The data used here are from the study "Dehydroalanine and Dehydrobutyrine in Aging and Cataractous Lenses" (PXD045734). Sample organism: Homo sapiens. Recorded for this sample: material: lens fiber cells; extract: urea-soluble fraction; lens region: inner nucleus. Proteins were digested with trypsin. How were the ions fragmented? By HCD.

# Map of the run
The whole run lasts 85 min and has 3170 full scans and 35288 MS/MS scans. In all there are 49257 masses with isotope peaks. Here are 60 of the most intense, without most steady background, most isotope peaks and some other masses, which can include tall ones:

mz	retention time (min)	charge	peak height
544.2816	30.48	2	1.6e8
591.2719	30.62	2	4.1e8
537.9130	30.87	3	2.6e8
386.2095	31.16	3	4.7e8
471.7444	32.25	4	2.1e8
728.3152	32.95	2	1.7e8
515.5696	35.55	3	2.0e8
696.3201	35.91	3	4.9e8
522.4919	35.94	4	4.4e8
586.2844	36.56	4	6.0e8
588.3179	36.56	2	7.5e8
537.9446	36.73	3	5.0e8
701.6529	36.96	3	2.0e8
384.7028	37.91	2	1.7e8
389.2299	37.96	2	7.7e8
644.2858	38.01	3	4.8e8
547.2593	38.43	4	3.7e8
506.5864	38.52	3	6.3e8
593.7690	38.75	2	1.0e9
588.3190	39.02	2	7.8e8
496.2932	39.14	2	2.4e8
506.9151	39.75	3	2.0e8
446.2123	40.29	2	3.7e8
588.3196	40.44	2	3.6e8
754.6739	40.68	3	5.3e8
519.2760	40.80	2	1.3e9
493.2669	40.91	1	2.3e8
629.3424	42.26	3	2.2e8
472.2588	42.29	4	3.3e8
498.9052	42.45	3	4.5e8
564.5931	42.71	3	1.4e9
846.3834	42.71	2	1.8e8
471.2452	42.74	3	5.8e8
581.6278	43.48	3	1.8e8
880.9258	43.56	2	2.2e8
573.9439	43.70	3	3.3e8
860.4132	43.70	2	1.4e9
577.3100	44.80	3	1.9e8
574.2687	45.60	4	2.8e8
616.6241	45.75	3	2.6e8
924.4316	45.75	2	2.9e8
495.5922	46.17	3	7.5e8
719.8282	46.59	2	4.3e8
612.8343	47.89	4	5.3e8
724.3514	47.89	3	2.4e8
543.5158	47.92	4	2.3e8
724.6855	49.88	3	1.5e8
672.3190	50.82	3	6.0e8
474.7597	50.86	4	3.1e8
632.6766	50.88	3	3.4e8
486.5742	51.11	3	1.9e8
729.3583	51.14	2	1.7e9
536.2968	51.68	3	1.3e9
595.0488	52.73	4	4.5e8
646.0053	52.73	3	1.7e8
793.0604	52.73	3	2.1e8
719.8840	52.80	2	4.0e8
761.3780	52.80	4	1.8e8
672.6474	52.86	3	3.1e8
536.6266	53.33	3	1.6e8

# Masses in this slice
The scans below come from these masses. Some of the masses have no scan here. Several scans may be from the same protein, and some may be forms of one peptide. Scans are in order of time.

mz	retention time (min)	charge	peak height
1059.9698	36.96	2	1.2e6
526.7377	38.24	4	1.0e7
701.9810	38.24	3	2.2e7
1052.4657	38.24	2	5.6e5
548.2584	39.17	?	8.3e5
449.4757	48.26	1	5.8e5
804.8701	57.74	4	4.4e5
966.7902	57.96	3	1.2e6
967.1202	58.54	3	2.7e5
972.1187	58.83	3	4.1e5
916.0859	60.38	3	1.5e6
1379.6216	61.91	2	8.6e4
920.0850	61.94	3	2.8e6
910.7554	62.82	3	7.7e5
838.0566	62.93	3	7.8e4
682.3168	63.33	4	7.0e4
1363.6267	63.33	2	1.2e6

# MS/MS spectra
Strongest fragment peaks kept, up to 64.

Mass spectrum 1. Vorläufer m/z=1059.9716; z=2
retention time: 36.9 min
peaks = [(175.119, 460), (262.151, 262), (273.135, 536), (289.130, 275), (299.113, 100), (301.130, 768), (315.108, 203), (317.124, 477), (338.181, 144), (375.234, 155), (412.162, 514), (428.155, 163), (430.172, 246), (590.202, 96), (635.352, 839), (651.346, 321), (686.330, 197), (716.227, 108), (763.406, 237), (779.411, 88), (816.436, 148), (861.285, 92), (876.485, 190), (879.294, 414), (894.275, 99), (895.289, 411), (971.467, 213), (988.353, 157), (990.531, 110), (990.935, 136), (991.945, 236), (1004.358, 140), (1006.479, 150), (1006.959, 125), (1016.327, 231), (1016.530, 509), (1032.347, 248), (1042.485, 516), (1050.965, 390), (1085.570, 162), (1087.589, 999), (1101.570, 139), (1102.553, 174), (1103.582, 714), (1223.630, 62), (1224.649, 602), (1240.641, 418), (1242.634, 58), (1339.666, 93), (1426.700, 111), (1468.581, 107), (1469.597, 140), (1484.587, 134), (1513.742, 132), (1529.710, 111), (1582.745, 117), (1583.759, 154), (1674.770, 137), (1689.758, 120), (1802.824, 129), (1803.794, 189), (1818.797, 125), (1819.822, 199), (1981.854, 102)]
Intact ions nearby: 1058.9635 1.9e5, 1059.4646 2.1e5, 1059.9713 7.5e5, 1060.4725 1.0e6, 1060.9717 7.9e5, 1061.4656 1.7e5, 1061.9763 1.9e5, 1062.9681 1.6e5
Explained peaks: none
Best hit: no reliable match

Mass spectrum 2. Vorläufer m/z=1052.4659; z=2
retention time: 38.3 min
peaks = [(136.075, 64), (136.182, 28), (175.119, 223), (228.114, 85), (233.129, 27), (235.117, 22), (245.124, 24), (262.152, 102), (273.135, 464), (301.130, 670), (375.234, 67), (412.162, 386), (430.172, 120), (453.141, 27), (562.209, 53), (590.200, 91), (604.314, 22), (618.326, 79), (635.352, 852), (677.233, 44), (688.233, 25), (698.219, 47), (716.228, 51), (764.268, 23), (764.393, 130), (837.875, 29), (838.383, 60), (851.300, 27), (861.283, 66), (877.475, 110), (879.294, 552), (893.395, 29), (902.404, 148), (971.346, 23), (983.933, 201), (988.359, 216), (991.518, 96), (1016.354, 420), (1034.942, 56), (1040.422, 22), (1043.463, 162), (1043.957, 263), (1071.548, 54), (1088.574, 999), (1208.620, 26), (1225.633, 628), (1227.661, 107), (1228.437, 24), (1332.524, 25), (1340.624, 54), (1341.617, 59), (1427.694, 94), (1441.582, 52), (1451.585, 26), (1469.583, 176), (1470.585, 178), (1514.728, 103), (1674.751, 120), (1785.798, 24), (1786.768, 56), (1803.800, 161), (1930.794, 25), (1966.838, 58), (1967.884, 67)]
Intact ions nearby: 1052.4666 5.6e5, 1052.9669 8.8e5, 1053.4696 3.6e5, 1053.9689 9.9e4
Explained peaks:
* 175.119 = y(1)
* 262.152 = y(2)
* 375.234 = y(3)
* 635.352 = y(5)
* 764.393 = y(6)
* 877.475 = y(7)
* 991.518 = y(8)
* 1088.574 = y(9)
* 1225.633 = y(10)
* 1427.694 = y(12)
* 1514.728 = y(13)
* 1674.751 = y(14)
* 837.875 = y(14)^2
* 1803.800 = y(15)
* 902.404 = y(15)^2
* 983.933 = y(16)^2
* 301.130 = b(2)
* 430.172 = b(3)
* 590.200 = b(4)
* 677.233 = b(5)
* 764.268 = b(6)
* 879.294 = b(7)
* 1016.354 = b(8)
* 1469.583 = b(12)
* 245.124 = y(2)-17
* 618.326 = y(5)-17
* 1071.548 = y(9)-17
* 604.314 = y(10)-18^2
* 1785.798 = y(15)-18
* 1786.768 = y(15)-17
* 893.395 = y(15)-18^2
* 412.162 = b(3)-18
* 861.283 = b(7)-18
* 273.135 = a(2)
* 562.209 = a(4)
* 851.300 = a(7)
* 988.359 = a(8)
* 1441.582 = a(12)
* 1043.463 = p-18^2
* 1043.957 = p-17^2
* 235.117 = internal-HP
* 453.141 = internal-YEC(+57.02)
* 136.075 = immonium Y
* 1470.585 = b(12) 13C
Best hit: HYEC(+57.02)SSDHPNLQ(+0.98)PYLSR
Match probability: 0.99
Lower-ranked matches: nothing close

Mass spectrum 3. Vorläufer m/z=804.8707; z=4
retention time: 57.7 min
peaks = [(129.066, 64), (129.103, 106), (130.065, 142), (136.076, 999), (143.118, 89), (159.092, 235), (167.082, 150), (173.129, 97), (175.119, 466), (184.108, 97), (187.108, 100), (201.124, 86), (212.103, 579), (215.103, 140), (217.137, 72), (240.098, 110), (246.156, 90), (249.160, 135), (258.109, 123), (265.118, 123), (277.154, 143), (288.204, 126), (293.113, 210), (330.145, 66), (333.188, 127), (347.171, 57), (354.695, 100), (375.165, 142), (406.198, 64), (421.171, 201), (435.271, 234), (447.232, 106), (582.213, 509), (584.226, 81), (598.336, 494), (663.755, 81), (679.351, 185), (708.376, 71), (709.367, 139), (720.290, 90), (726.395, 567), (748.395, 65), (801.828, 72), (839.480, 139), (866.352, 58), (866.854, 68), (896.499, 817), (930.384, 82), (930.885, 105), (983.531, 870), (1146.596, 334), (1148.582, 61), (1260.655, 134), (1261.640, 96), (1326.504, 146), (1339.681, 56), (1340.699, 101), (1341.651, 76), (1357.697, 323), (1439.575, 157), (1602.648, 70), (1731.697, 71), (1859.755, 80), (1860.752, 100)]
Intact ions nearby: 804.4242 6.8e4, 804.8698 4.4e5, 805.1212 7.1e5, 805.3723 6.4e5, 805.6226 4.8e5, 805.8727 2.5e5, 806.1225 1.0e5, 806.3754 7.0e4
Explained peaks:
* 175.119 = y(1)
* 288.204 = y(2)
* 435.271 = y(3)
* 598.336 = y(4)
* 726.395 = y(5)
* 839.480 = y(6)
* 896.499 = y(7)
* 983.531 = y(8)
* 1146.596 = y(9)
* 1357.697 = y(11)
* 679.351 = y(11)^2
* 1326.504 = b(12)
* 663.755 = b(12)^2
* 1439.575 = b(13)
* 720.290 = b(13)^2
* 1602.648 = b(14)
* 801.828 = b(14)^2
* 1731.697 = b(15)
* 866.352 = b(15)^2
* 1859.755 = b(16)
* 930.384 = b(16)^2
* 709.367 = y(5)-17
* 1339.681 = y(11)-18
* 258.109 = b(5)-17^2
* 184.108 = internal-PN-28
* 187.108 = internal-VD-28
* 212.103 = internal-PN
* 215.103 = internal-VD
* 249.160 = internal-LY-28
* 265.118 = internal-YE-28
* 277.154 = internal-LY
* 293.113 = internal-YE
* 375.165 = internal-PNY
* 406.198 = internal-LYE
* 421.171 = internal-YEQ
* 136.076 = immonium Y
* 159.092 = immonium W
* 866.854 = b(15)^2 13C
* 930.885 = b(16)^2 13C
* 1860.752 = b(16) 13C
Best hit: CNSARVDSGCWM(+15.99)LYEQPNYSGLQYFLR
Match probability: 0.75
Lower-ranked matches: CNSARVDSGCW(+15.99)MLYEQPNYSGLQYFLR, probability 0.25
The fragments leave the site open.

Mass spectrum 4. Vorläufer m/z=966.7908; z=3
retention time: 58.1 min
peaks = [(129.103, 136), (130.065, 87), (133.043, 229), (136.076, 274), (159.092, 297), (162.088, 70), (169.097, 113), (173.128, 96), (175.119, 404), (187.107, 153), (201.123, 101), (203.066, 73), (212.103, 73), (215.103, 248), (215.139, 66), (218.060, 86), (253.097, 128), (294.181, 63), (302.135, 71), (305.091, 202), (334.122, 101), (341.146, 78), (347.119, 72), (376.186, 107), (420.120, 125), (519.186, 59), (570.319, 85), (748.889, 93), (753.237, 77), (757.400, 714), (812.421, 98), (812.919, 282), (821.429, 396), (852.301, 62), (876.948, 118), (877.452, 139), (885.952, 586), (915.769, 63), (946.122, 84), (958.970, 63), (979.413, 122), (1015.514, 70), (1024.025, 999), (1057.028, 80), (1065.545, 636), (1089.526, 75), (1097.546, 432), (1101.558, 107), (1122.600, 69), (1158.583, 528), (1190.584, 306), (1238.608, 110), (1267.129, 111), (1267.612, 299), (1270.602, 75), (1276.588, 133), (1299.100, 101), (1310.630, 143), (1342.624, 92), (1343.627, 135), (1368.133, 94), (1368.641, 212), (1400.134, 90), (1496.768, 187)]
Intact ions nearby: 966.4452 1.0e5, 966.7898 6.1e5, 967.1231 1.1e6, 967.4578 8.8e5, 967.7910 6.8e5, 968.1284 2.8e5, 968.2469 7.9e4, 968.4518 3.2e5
Explained peaks:
* 175.119 = y(1)
* 570.319 = y(9)^2
* 757.400 = y(12)^2
* 821.429 = y(13)^2
* 885.952 = y(14)^2
* 1024.025 = y(16)^2
* 1097.546 = y(17)^2
* 1190.584 = y(18)^2
* 1270.602 = y(19)^2
* 1299.100 = y(20)^2
* 1342.624 = y(21)^2
* 1400.134 = y(22)^2
* 215.103 = b(2)
* 302.135 = b(3)
* 519.186 = b(5)
* 852.301 = b(7)
* 1122.600 = y(9)-17
* 1496.768 = y(12)-17
* 748.889 = y(12)-17^2
* 812.421 = y(13)-18^2
* 812.919 = y(13)-17^2
* 876.948 = y(14)-18^2
* 958.970 = y(15)-17^2
* 1015.514 = y(16)-17^2
* 1065.545 = y(17)-64^2
* 1158.583 = y(18)-64^2
* 1310.630 = y(21)-64^2
* 1368.133 = y(22)-64^2
* 341.146 = b(4)-18
* 187.107 = a(2)
* 203.066 = internal-DS
* 212.103 = internal-PN
* 218.060 = internal-GC(+57.02)
* 305.091 = internal-SGC(+57.02)
* 334.122 = internal-WM(+15.99)
* 347.119 = internal-C(+57.02)W
* 420.120 = internal-DSGC(+57.02)
* 133.043 = immonium C(cam)
* 136.076 = immonium Y
* 159.092 = immonium W
* 877.452 = y(14)-18^2 13C
* 1368.641 = y(22)-64^2 13C
Best hit: VDSGC(+57.02)WM(+15.99)LYEQPNYSGLQYFLRR
Match probability: 0.99
Lower-ranked matches: nothing close

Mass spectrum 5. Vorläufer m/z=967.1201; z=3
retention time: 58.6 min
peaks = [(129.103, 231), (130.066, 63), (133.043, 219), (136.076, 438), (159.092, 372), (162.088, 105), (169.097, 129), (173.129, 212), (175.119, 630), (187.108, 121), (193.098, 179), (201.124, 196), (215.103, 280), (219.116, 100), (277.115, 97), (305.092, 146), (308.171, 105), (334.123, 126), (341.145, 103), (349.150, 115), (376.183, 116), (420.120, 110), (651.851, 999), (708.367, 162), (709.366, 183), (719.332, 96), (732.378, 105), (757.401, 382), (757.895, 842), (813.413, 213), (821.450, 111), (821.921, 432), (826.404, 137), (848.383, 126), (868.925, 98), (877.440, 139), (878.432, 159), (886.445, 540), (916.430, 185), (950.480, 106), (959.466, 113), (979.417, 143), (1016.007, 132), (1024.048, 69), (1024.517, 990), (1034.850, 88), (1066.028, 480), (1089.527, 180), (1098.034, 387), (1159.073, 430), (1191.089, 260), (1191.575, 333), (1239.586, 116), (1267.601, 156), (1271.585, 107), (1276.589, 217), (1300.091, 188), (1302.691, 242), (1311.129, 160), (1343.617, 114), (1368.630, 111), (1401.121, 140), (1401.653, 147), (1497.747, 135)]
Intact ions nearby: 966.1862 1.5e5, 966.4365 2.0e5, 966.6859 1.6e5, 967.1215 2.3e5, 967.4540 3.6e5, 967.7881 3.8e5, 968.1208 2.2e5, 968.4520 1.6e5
Against scan 4, the neutral mass is about 0.99 Da heavier. Shared peaks include scan 4's b(2) and y(1). Moved by the same mass, divided by the ion's charge: scan 4's y(12)^2 to 757.895, y(13)^2 to 821.921, y(14)^2 to 886.445, y(16)^2 to 1024.517, y(17)^2 to 1098.034.
Explained peaks:
* 175.119 = y(1)
* 1302.691 = y(10)
* 651.851 = y(10)^2
* 709.366 = y(11)^2
* 757.895 = y(12)^2
* 821.921 = y(13)^2
* 886.445 = y(14)^2
* 1024.517 = y(16)^2
* 1098.034 = y(17)^2
* 215.103 = b(2)
* 1497.747 = y(12)-17
* 813.413 = y(13)-17^2
* 877.440 = y(14)-18^2
* 959.466 = y(15)-17^2
* 1016.007 = y(16)-17^2
* 1066.028 = y(17)-64^2
* 1089.527 = y(17)-17^2
* 341.145 = b(4)-18
* 187.108 = a(2)
* 305.092 = internal-SGC(+57.02)
* 334.123 = internal-WM(+15.99)
* 420.120 = internal-DSGC(+57.02)
* 133.043 = immonium C(cam)
* 136.076 = immonium Y
* 159.092 = immonium W
Best hit: VDSGC(+57.02)WM(+15.99)LYEQPN(+0.98)YSGLQYFLRR
Match probability: 0.85
Lower-ranked matches: nothing close

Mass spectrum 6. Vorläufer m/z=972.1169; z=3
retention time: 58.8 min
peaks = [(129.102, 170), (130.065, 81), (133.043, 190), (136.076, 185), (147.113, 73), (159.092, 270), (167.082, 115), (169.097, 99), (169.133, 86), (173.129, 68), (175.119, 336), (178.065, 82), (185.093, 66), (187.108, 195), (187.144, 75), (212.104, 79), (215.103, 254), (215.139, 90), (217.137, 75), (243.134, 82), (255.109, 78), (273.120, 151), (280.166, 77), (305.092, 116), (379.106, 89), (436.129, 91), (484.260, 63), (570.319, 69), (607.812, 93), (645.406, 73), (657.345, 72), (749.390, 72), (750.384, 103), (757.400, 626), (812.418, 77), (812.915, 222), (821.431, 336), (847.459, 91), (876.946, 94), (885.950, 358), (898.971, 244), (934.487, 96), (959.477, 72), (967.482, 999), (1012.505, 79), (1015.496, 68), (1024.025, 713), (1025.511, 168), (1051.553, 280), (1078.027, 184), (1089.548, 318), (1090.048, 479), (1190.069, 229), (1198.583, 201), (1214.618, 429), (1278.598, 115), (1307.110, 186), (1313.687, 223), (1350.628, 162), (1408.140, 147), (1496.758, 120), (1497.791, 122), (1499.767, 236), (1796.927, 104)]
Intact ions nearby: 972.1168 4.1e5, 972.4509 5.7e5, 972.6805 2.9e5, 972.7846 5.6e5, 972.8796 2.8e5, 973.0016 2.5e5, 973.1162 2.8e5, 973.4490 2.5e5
Relative to scan 4, this peptide measures about 15.98 Da heavier. Recurring here: scan 4's b(2), y(1), y(9)^2, y(12)^2, y(13)^2, y(14)^2 and y(16)^2. Shifted by that mass, divided by the ion's charge: scan 4's y(18)^2 to 1198.583, y(19)^2 to 1278.598, y(20)^2 to 1307.110, y(21)^2 to 1350.628, y(22)^2 to 1408.140.
Explained peaks:
* 175.119 = y(1)
* 570.319 = y(9)^2
* 757.400 = y(12)^2
* 821.431 = y(13)^2
* 885.950 = y(14)^2
* 967.482 = y(15)^2
* 1024.025 = y(16)^2
* 1089.548 = y(17)^2
* 1198.583 = y(18)^2
* 1278.598 = y(19)^2
* 1307.110 = y(20)^2
* 1350.628 = y(21)^2
* 1408.140 = y(22)^2
* 215.103 = b(2)
* 1496.758 = y(12)-17
* 812.418 = y(13)-18^2
* 812.915 = y(13)-17^2
* 876.946 = y(14)-18^2
* 1190.069 = y(18)-17^2
* 187.108 = a(2)
* 212.104 = internal-PN
* 305.092 = internal-SGC(+57.02)
* 379.106 = internal-C(+57.02)W(+31.99)
* 436.129 = internal-GC(+57.02)W(+31.99)
* 133.043 = immonium C(cam)
* 136.076 = immonium Y
* 159.092 = immonium W
* 1090.048 = y(17)^2 13C
Best hit: VDSGC(+57.02)W(+31.99)MLYEQPNYSGLQYFLRR
Match probability: 0.90
Lower-ranked matches: nothing close

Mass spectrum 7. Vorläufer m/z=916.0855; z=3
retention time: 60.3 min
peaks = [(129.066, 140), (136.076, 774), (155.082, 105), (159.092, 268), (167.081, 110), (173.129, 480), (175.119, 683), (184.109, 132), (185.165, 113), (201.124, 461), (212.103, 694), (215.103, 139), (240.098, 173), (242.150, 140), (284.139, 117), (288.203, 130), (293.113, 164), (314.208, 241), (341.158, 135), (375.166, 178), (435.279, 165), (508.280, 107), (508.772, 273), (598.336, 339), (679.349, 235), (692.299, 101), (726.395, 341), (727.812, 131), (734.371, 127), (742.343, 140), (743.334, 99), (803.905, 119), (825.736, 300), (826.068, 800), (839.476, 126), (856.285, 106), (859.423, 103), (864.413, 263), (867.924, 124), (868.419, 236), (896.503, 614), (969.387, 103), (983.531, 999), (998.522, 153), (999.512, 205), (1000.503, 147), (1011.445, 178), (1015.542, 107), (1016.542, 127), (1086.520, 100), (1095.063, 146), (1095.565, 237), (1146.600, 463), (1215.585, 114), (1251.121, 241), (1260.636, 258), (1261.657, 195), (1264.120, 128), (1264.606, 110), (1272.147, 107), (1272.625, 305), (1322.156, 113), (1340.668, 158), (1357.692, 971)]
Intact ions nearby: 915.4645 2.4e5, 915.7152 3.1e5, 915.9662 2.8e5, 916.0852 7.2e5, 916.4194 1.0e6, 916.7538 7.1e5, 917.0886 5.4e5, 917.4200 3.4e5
Explained peaks:
* 175.119 = y(1)
* 288.203 = y(2)
* 435.279 = y(3)
* 598.336 = y(4)
* 726.395 = y(5)
* 839.476 = y(6)
* 896.503 = y(7)
* 983.531 = y(8)
* 1146.600 = y(9)
* 1260.636 = y(10)
* 1357.692 = y(11)
* 679.349 = y(11)^2
* 215.103 = b(2)
* 969.387 = b(8)
* 1340.668 = y(11)-17
* 734.371 = y(12)-18^2
* 184.109 = internal-PN-28
* 212.103 = internal-PN
* 242.150 = internal-LQ
* 293.113 = internal-YE
* 375.166 = internal-PNY
* 136.076 = immonium Y
* 159.092 = immonium W
Best hit: VDSGC(+57.02)W(+3.99)M(+15.99)LYEQPNYSGLQYFLR
Match probability: 0.85
Lower-ranked matches: nothing close

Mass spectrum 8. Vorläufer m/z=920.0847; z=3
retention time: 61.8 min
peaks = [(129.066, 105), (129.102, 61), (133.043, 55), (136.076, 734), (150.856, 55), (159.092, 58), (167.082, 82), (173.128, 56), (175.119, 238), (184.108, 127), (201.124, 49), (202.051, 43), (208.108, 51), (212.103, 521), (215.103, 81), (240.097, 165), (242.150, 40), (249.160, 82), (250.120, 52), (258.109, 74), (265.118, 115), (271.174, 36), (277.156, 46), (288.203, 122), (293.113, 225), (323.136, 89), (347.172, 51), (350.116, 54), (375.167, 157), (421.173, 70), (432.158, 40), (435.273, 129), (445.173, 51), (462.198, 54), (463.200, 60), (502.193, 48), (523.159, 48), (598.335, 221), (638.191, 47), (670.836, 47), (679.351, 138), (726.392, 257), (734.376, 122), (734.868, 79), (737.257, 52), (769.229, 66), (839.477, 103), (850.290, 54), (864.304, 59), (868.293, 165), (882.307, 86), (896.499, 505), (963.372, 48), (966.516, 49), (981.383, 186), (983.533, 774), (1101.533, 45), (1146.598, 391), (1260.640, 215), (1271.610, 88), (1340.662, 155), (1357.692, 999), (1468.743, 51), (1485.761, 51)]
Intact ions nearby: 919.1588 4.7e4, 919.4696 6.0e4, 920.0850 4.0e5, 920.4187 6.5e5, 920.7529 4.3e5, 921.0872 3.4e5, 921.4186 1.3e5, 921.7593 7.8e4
Relative to scan 6, the neutral mass is about 156.10 Da lighter. Recurring here: that scan's b(2) and y(1). Moved by the same mass, divided by the ion's charge: that scan's y(12)^2 to 679.351 (y(11)^2 here).
Explained peaks:
* 175.119 = y(1)
* 288.203 = y(2)
* 435.273 = y(3)
* 598.335 = y(4)
* 726.392 = y(5)
* 839.477 = y(6)
* 896.499 = y(7)
* 983.533 = y(8)
* 1146.598 = y(9)
* 1260.640 = y(10)
* 1357.692 = y(11)
* 679.351 = y(11)^2
* 1485.761 = y(12)
* 215.103 = b(2)
* 737.257 = b(6)
* 868.293 = b(7)
* 981.383 = b(8)
* 271.174 = y(2)-17
* 1340.662 = y(11)-17
* 670.836 = y(11)-17^2
* 734.376 = y(12)-18^2
* 734.868 = y(12)-17^2
* 850.290 = b(7)-18
* 963.372 = b(8)-18
* 184.108 = internal-PN-28
* 212.103 = internal-PN
* 240.097 = internal-EQ-18
* 242.150 = internal-LQ
* 249.160 = internal-LY-28
* 258.109 = internal-EQ
* 265.118 = internal-YE-28
* 277.156 = internal-LY
* 293.113 = internal-YE
* 350.116 = internal-W(+31.99)M
* 375.167 = internal-PNY
* 421.173 = internal-YEQ
* 462.198 = internal-PNYS
* 463.200 = internal-W(+31.99)ML
* 523.159 = internal-SGC(+57.02)W(+31.99)
* 133.043 = immonium C(cam)
* 136.076 = immonium Y
* 159.092 = immonium W
Best hit: VDSGC(+57.02)W(+31.99)MLYEQPNYSGLQYFLR
Match probability: 0.85
Lower-ranked matches: nothing close

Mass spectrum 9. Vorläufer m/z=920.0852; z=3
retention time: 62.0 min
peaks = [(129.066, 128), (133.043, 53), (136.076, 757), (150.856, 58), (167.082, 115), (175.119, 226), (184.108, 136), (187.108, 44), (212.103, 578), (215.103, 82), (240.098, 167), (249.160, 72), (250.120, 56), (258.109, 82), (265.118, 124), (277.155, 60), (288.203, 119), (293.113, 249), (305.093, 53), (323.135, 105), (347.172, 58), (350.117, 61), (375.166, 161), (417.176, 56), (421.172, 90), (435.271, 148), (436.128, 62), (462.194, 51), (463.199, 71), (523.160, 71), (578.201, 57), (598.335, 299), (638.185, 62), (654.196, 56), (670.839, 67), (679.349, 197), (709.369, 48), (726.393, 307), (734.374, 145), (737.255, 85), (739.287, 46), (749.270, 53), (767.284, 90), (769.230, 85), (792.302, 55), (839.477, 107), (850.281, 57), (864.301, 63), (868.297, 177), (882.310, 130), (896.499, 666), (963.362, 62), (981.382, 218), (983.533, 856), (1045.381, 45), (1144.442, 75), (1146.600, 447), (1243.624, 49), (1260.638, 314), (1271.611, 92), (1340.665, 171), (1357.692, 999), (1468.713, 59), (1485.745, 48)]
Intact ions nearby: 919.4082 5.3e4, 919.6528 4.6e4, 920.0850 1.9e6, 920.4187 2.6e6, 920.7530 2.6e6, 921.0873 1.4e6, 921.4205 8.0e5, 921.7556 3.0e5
Same precursor as scan 8 and at about the same time. The peaks in common include scan 8's y(6), y(7), y(8), y(9), y(10), y(11), y(11)^2 and y(12).
Explained peaks:
* 175.119 = y(1)
* 288.203 = y(2)
* 435.271 = y(3)
* 598.335 = y(4)
* 726.393 = y(5)
* 839.477 = y(6)
* 896.499 = y(7)
* 983.533 = y(8)
* 1146.600 = y(9)
* 1260.638 = y(10)
* 1357.692 = y(11)
* 679.349 = y(11)^2
* 1485.745 = y(12)
* 215.103 = b(2)
* 737.255 = b(6)
* 868.297 = b(7)
* 981.382 = b(8)
* 1144.442 = b(9)
* 709.369 = y(5)-17
* 1340.665 = y(11)-17
* 670.839 = y(11)-17^2
* 1468.713 = y(12)-17
* 734.374 = y(12)-18^2
* 850.281 = b(7)-18
* 963.362 = b(8)-18
* 187.108 = a(2)
* 184.108 = internal-PN-28
* 212.103 = internal-PN
* 240.098 = internal-EQ-18
* 249.160 = internal-LY-28
* 258.109 = internal-EQ
* 265.118 = internal-YE-28
* 277.155 = internal-LY
* 293.113 = internal-YE
* 305.093 = internal-SGC(+57.02)
* 350.117 = internal-W(+31.99)M
* 375.166 = internal-PNY
* 421.172 = internal-YEQ
* 436.128 = internal-GC(+57.02)W(+31.99)
* 463.199 = internal-W(+31.99)ML
* 523.160 = internal-SGC(+57.02)W(+31.99)
* 133.043 = immonium C(cam)
* 136.076 = immonium Y
Best hit: VDSGC(+57.02)W(+31.99)MLYEQPNYSGLQYFLR
Match probability: 0.85
Lower-ranked matches: nothing close

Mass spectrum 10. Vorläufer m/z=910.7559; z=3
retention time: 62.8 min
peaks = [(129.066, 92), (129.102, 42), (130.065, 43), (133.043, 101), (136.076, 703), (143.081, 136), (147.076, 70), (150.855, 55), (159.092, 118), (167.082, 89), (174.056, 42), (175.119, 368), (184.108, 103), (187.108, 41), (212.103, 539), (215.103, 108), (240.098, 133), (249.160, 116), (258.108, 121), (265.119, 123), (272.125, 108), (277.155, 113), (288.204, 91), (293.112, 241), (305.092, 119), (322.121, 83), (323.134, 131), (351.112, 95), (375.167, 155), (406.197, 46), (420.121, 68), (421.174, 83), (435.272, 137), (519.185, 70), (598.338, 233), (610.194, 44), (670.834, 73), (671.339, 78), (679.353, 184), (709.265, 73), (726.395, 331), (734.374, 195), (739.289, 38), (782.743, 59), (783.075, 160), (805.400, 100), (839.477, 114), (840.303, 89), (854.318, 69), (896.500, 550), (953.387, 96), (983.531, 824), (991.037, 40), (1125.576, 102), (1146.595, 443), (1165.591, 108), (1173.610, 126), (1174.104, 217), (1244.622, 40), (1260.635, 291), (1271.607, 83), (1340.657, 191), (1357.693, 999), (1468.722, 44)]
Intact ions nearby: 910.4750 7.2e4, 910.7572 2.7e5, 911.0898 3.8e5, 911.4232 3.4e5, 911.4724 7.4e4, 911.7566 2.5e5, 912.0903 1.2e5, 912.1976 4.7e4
Compared with scan 7, this peptide measures about 15.99 Da lighter. The peaks in common include scan 7's y(5), y(6), y(7), y(8), y(9), y(10), y(11) and y(11)^2. Moved by the same mass: that scan's b(8) to 953.387.
Explained peaks:
* 175.119 = y(1)
* 288.204 = y(2)
* 435.272 = y(3)
* 598.338 = y(4)
* 726.395 = y(5)
* 839.477 = y(6)
* 896.500 = y(7)
* 983.531 = y(8)
* 1146.595 = y(9)
* 1260.635 = y(10)
* 1357.693 = y(11)
* 679.353 = y(11)^2
* 215.103 = b(2)
* 519.185 = b(5)
* 709.265 = b(6)
* 840.303 = b(7)
* 953.387 = b(8)
* 1340.657 = y(11)-17
* 670.834 = y(11)-17^2
* 1468.722 = y(12)-17
* 734.374 = y(12)-18^2
* 187.108 = a(2)
* 184.108 = internal-PN-28
* 212.103 = internal-PN
* 240.098 = internal-EQ-18
* 249.160 = internal-LY-28
* 258.108 = internal-EQ
* 265.119 = internal-YE-28
* 277.155 = internal-LY
* 293.112 = internal-YE
* 305.092 = internal-SGC(+57.02)
* 322.121 = internal-W(+3.99)M
* 351.112 = internal-C(+57.02)W(+3.99)
* 375.167 = internal-PNY
* 406.197 = internal-LYE
* 420.121 = internal-DSGC(+57.02)
* 421.174 = internal-YEQ
* 133.043 = immonium C(cam)
* 136.076 = immonium Y
* 159.092 = immonium W
* 671.339 = y(11)-17^2 13C
Best hit: VDSGC(+57.02)W(+3.99)MLYEQPNYSGLQYFLR
Match probability: 0.90
Lower-ranked matches: nothing close

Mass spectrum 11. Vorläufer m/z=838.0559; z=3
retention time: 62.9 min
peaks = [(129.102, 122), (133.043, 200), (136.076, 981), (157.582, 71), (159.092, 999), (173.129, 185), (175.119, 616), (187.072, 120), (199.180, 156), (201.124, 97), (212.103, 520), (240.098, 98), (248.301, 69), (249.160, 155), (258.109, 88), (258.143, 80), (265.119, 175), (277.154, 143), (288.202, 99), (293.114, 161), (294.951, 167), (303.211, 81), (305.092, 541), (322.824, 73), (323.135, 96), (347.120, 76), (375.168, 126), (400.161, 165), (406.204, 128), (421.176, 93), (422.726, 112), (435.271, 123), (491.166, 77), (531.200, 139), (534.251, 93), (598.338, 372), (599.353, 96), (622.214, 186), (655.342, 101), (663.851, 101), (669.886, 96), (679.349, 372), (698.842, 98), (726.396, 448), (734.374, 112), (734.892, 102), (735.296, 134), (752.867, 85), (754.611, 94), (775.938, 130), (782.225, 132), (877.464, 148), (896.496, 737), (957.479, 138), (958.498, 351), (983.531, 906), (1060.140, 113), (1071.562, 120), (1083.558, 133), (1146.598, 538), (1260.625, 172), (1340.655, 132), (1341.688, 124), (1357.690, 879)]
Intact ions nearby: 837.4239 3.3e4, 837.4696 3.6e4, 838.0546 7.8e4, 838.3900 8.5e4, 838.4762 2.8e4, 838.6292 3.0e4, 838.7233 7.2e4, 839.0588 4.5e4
Relative to scan 10, this peptide measures about 218.10 Da lighter. The peaks in common include scan 10's y(4), y(5), y(7), y(8), y(9), y(10), y(11) and y(11)^2. Shifted by that mass: that scan's b(6) to 491.166 (b(4) here), b(7) to 622.214 (b(5) here), b(8) to 735.296 (b(6) here).
Explained peaks:
* 175.119 = y(1)
* 288.202 = y(2)
* 435.271 = y(3)
* 598.338 = y(4)
* 726.396 = y(5)
* 896.496 = y(7)
* 983.531 = y(8)
* 1146.598 = y(9)
* 1260.625 = y(10)
* 1357.690 = y(11)
* 679.349 = y(11)^2
* 305.092 = b(3)
* 491.166 = b(4)
* 622.214 = b(5)
* 735.296 = b(6)
* 1340.655 = y(11)-17
* 734.374 = y(12)-18^2
* 212.103 = internal-PN
* 240.098 = internal-EQ-18
* 249.160 = internal-LY-28
* 258.109 = internal-EQ
* 258.143 = internal-SGL
* 265.119 = internal-YE-28
* 277.154 = internal-LY
* 293.114 = internal-YE
* 347.120 = internal-C(+57.02)W
* 375.168 = internal-PNY
* 133.043 = immonium C(cam)
* 136.076 = immonium Y
* 159.092 = immonium W
Best hit: SGC(+57.02)WMLYEQPNYSGLQYFLR
Match probability: 0.99
Lower-ranked matches: nothing close

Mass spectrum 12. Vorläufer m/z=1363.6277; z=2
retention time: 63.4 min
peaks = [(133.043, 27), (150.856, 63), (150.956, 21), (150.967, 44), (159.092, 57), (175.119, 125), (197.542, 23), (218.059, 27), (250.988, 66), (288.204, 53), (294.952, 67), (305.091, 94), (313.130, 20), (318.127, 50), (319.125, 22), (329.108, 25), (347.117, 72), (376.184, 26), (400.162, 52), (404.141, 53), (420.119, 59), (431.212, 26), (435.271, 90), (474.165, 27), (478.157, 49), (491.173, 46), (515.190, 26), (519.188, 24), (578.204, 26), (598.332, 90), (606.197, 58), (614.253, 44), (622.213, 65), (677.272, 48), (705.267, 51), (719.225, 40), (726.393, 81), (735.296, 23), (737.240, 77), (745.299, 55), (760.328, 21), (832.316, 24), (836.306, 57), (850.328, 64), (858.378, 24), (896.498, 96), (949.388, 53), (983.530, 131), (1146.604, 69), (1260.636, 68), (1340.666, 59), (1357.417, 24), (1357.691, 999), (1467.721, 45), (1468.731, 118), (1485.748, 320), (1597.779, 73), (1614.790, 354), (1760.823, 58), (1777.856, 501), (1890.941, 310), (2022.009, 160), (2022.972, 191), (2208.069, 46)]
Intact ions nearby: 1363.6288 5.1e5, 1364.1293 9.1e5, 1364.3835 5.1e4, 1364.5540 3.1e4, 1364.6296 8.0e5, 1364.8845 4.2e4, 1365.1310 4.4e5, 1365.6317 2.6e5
Relative to scan 10, the neutral mass is about 4.01 Da lighter. Recurring here: scan 10's y(3), y(4), y(5), y(7), y(8), y(9), y(10) and y(11). Moved by the same mass: that scan's b(6) to 705.267, b(7) to 836.306, b(8) to 949.388.
Explained peaks:
* 175.119 = y(1)
* 288.204 = y(2)
* 435.271 = y(3)
* 598.332 = y(4)
* 726.393 = y(5)
* 896.498 = y(7)
* 983.530 = y(8)
* 1146.604 = y(9)
* 1260.636 = y(10)
* 1357.691 = y(11)
* 1485.748 = y(12)
* 1614.790 = y(13)
* 1777.856 = y(14)
* 1890.941 = y(15)
* 2208.069 = y(17)
* 519.188 = b(5)
* 705.267 = b(6)
* 836.306 = b(7)
* 949.388 = b(8)
* 1340.666 = y(11)-17
* 1468.731 = y(12)-17
* 1597.779 = y(13)-17
* 1760.823 = y(14)-17
* 677.272 = a(6)
* 218.059 = internal-GC(+57.02)
* 305.091 = internal-SGC(+57.02)
* 318.127 = internal-WM
* 319.125 = internal-C(+57.02)W-28
* 347.117 = internal-C(+57.02)W
* 404.141 = internal-GC(+57.02)W
* 420.119 = internal-DSGC(+57.02)
* 431.212 = internal-WML
* 478.157 = internal-C(+57.02)WM
* 491.173 = internal-SGC(+57.02)W
* 133.043 = immonium C(cam)
* 159.092 = immonium W
Best hit: VDSGC(+57.02)WMLYEQPNYSGLQYFLR
Match probability: 0.99
Lower-ranked matches: nothing close

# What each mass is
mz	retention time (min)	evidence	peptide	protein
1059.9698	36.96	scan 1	not assigned	-
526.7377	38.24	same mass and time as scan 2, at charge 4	HYEC(+57.02)SSDHPNLQ(+0.98)PYLSR	CRYGD
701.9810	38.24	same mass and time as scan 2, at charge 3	HYEC(+57.02)SSDHPNLQ(+0.98)PYLSR	CRYGD
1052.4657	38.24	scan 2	HYEC(+57.02)SSDHPNLQ(+0.98)PYLSR	CRYGD
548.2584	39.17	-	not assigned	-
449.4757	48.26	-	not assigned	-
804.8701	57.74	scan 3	CNSARVDSGCWM(+15.99)LYEQPNYSGLQYFLR (site uncertain)	CRYGD
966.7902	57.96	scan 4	VDSGC(+57.02)WM(+15.99)LYEQPNYSGLQYFLRR	CRYGD
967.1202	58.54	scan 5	VDSGC(+57.02)WM(+15.99)LYEQPN(+0.98)YSGLQYFLRR	CRYGD
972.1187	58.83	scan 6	VDSGC(+57.02)W(+31.99)MLYEQPNYSGLQYFLRR	CRYGD
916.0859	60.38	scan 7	VDSGC(+57.02)W(+3.99)M(+15.99)LYEQPNYSGLQYFLR	CRYGD
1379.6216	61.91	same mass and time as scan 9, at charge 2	VDSGC(+57.02)W(+31.99)MLYEQPNYSGLQYFLR	CRYGD
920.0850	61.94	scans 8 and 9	VDSGC(+57.02)W(+31.99)MLYEQPNYSGLQYFLR	CRYGD
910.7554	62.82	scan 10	VDSGC(+57.02)W(+3.99)MLYEQPNYSGLQYFLR	CRYGD
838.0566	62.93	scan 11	SGC(+57.02)WMLYEQPNYSGLQYFLR	CRYGD
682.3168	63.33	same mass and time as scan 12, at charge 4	VDSGC(+57.02)WMLYEQPNYSGLQYFLR	CRYGD
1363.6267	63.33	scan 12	VDSGC(+57.02)WMLYEQPNYSGLQYFLR	CRYGD

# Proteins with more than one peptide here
- Scans 2, 3, 4, 5, 6, 7, 8, 9, 10, 11 and 12: 5 peptides of Gamma-crystallin D (CRYGD, P07320). These scans cover residues 16-60 of its 174 residues.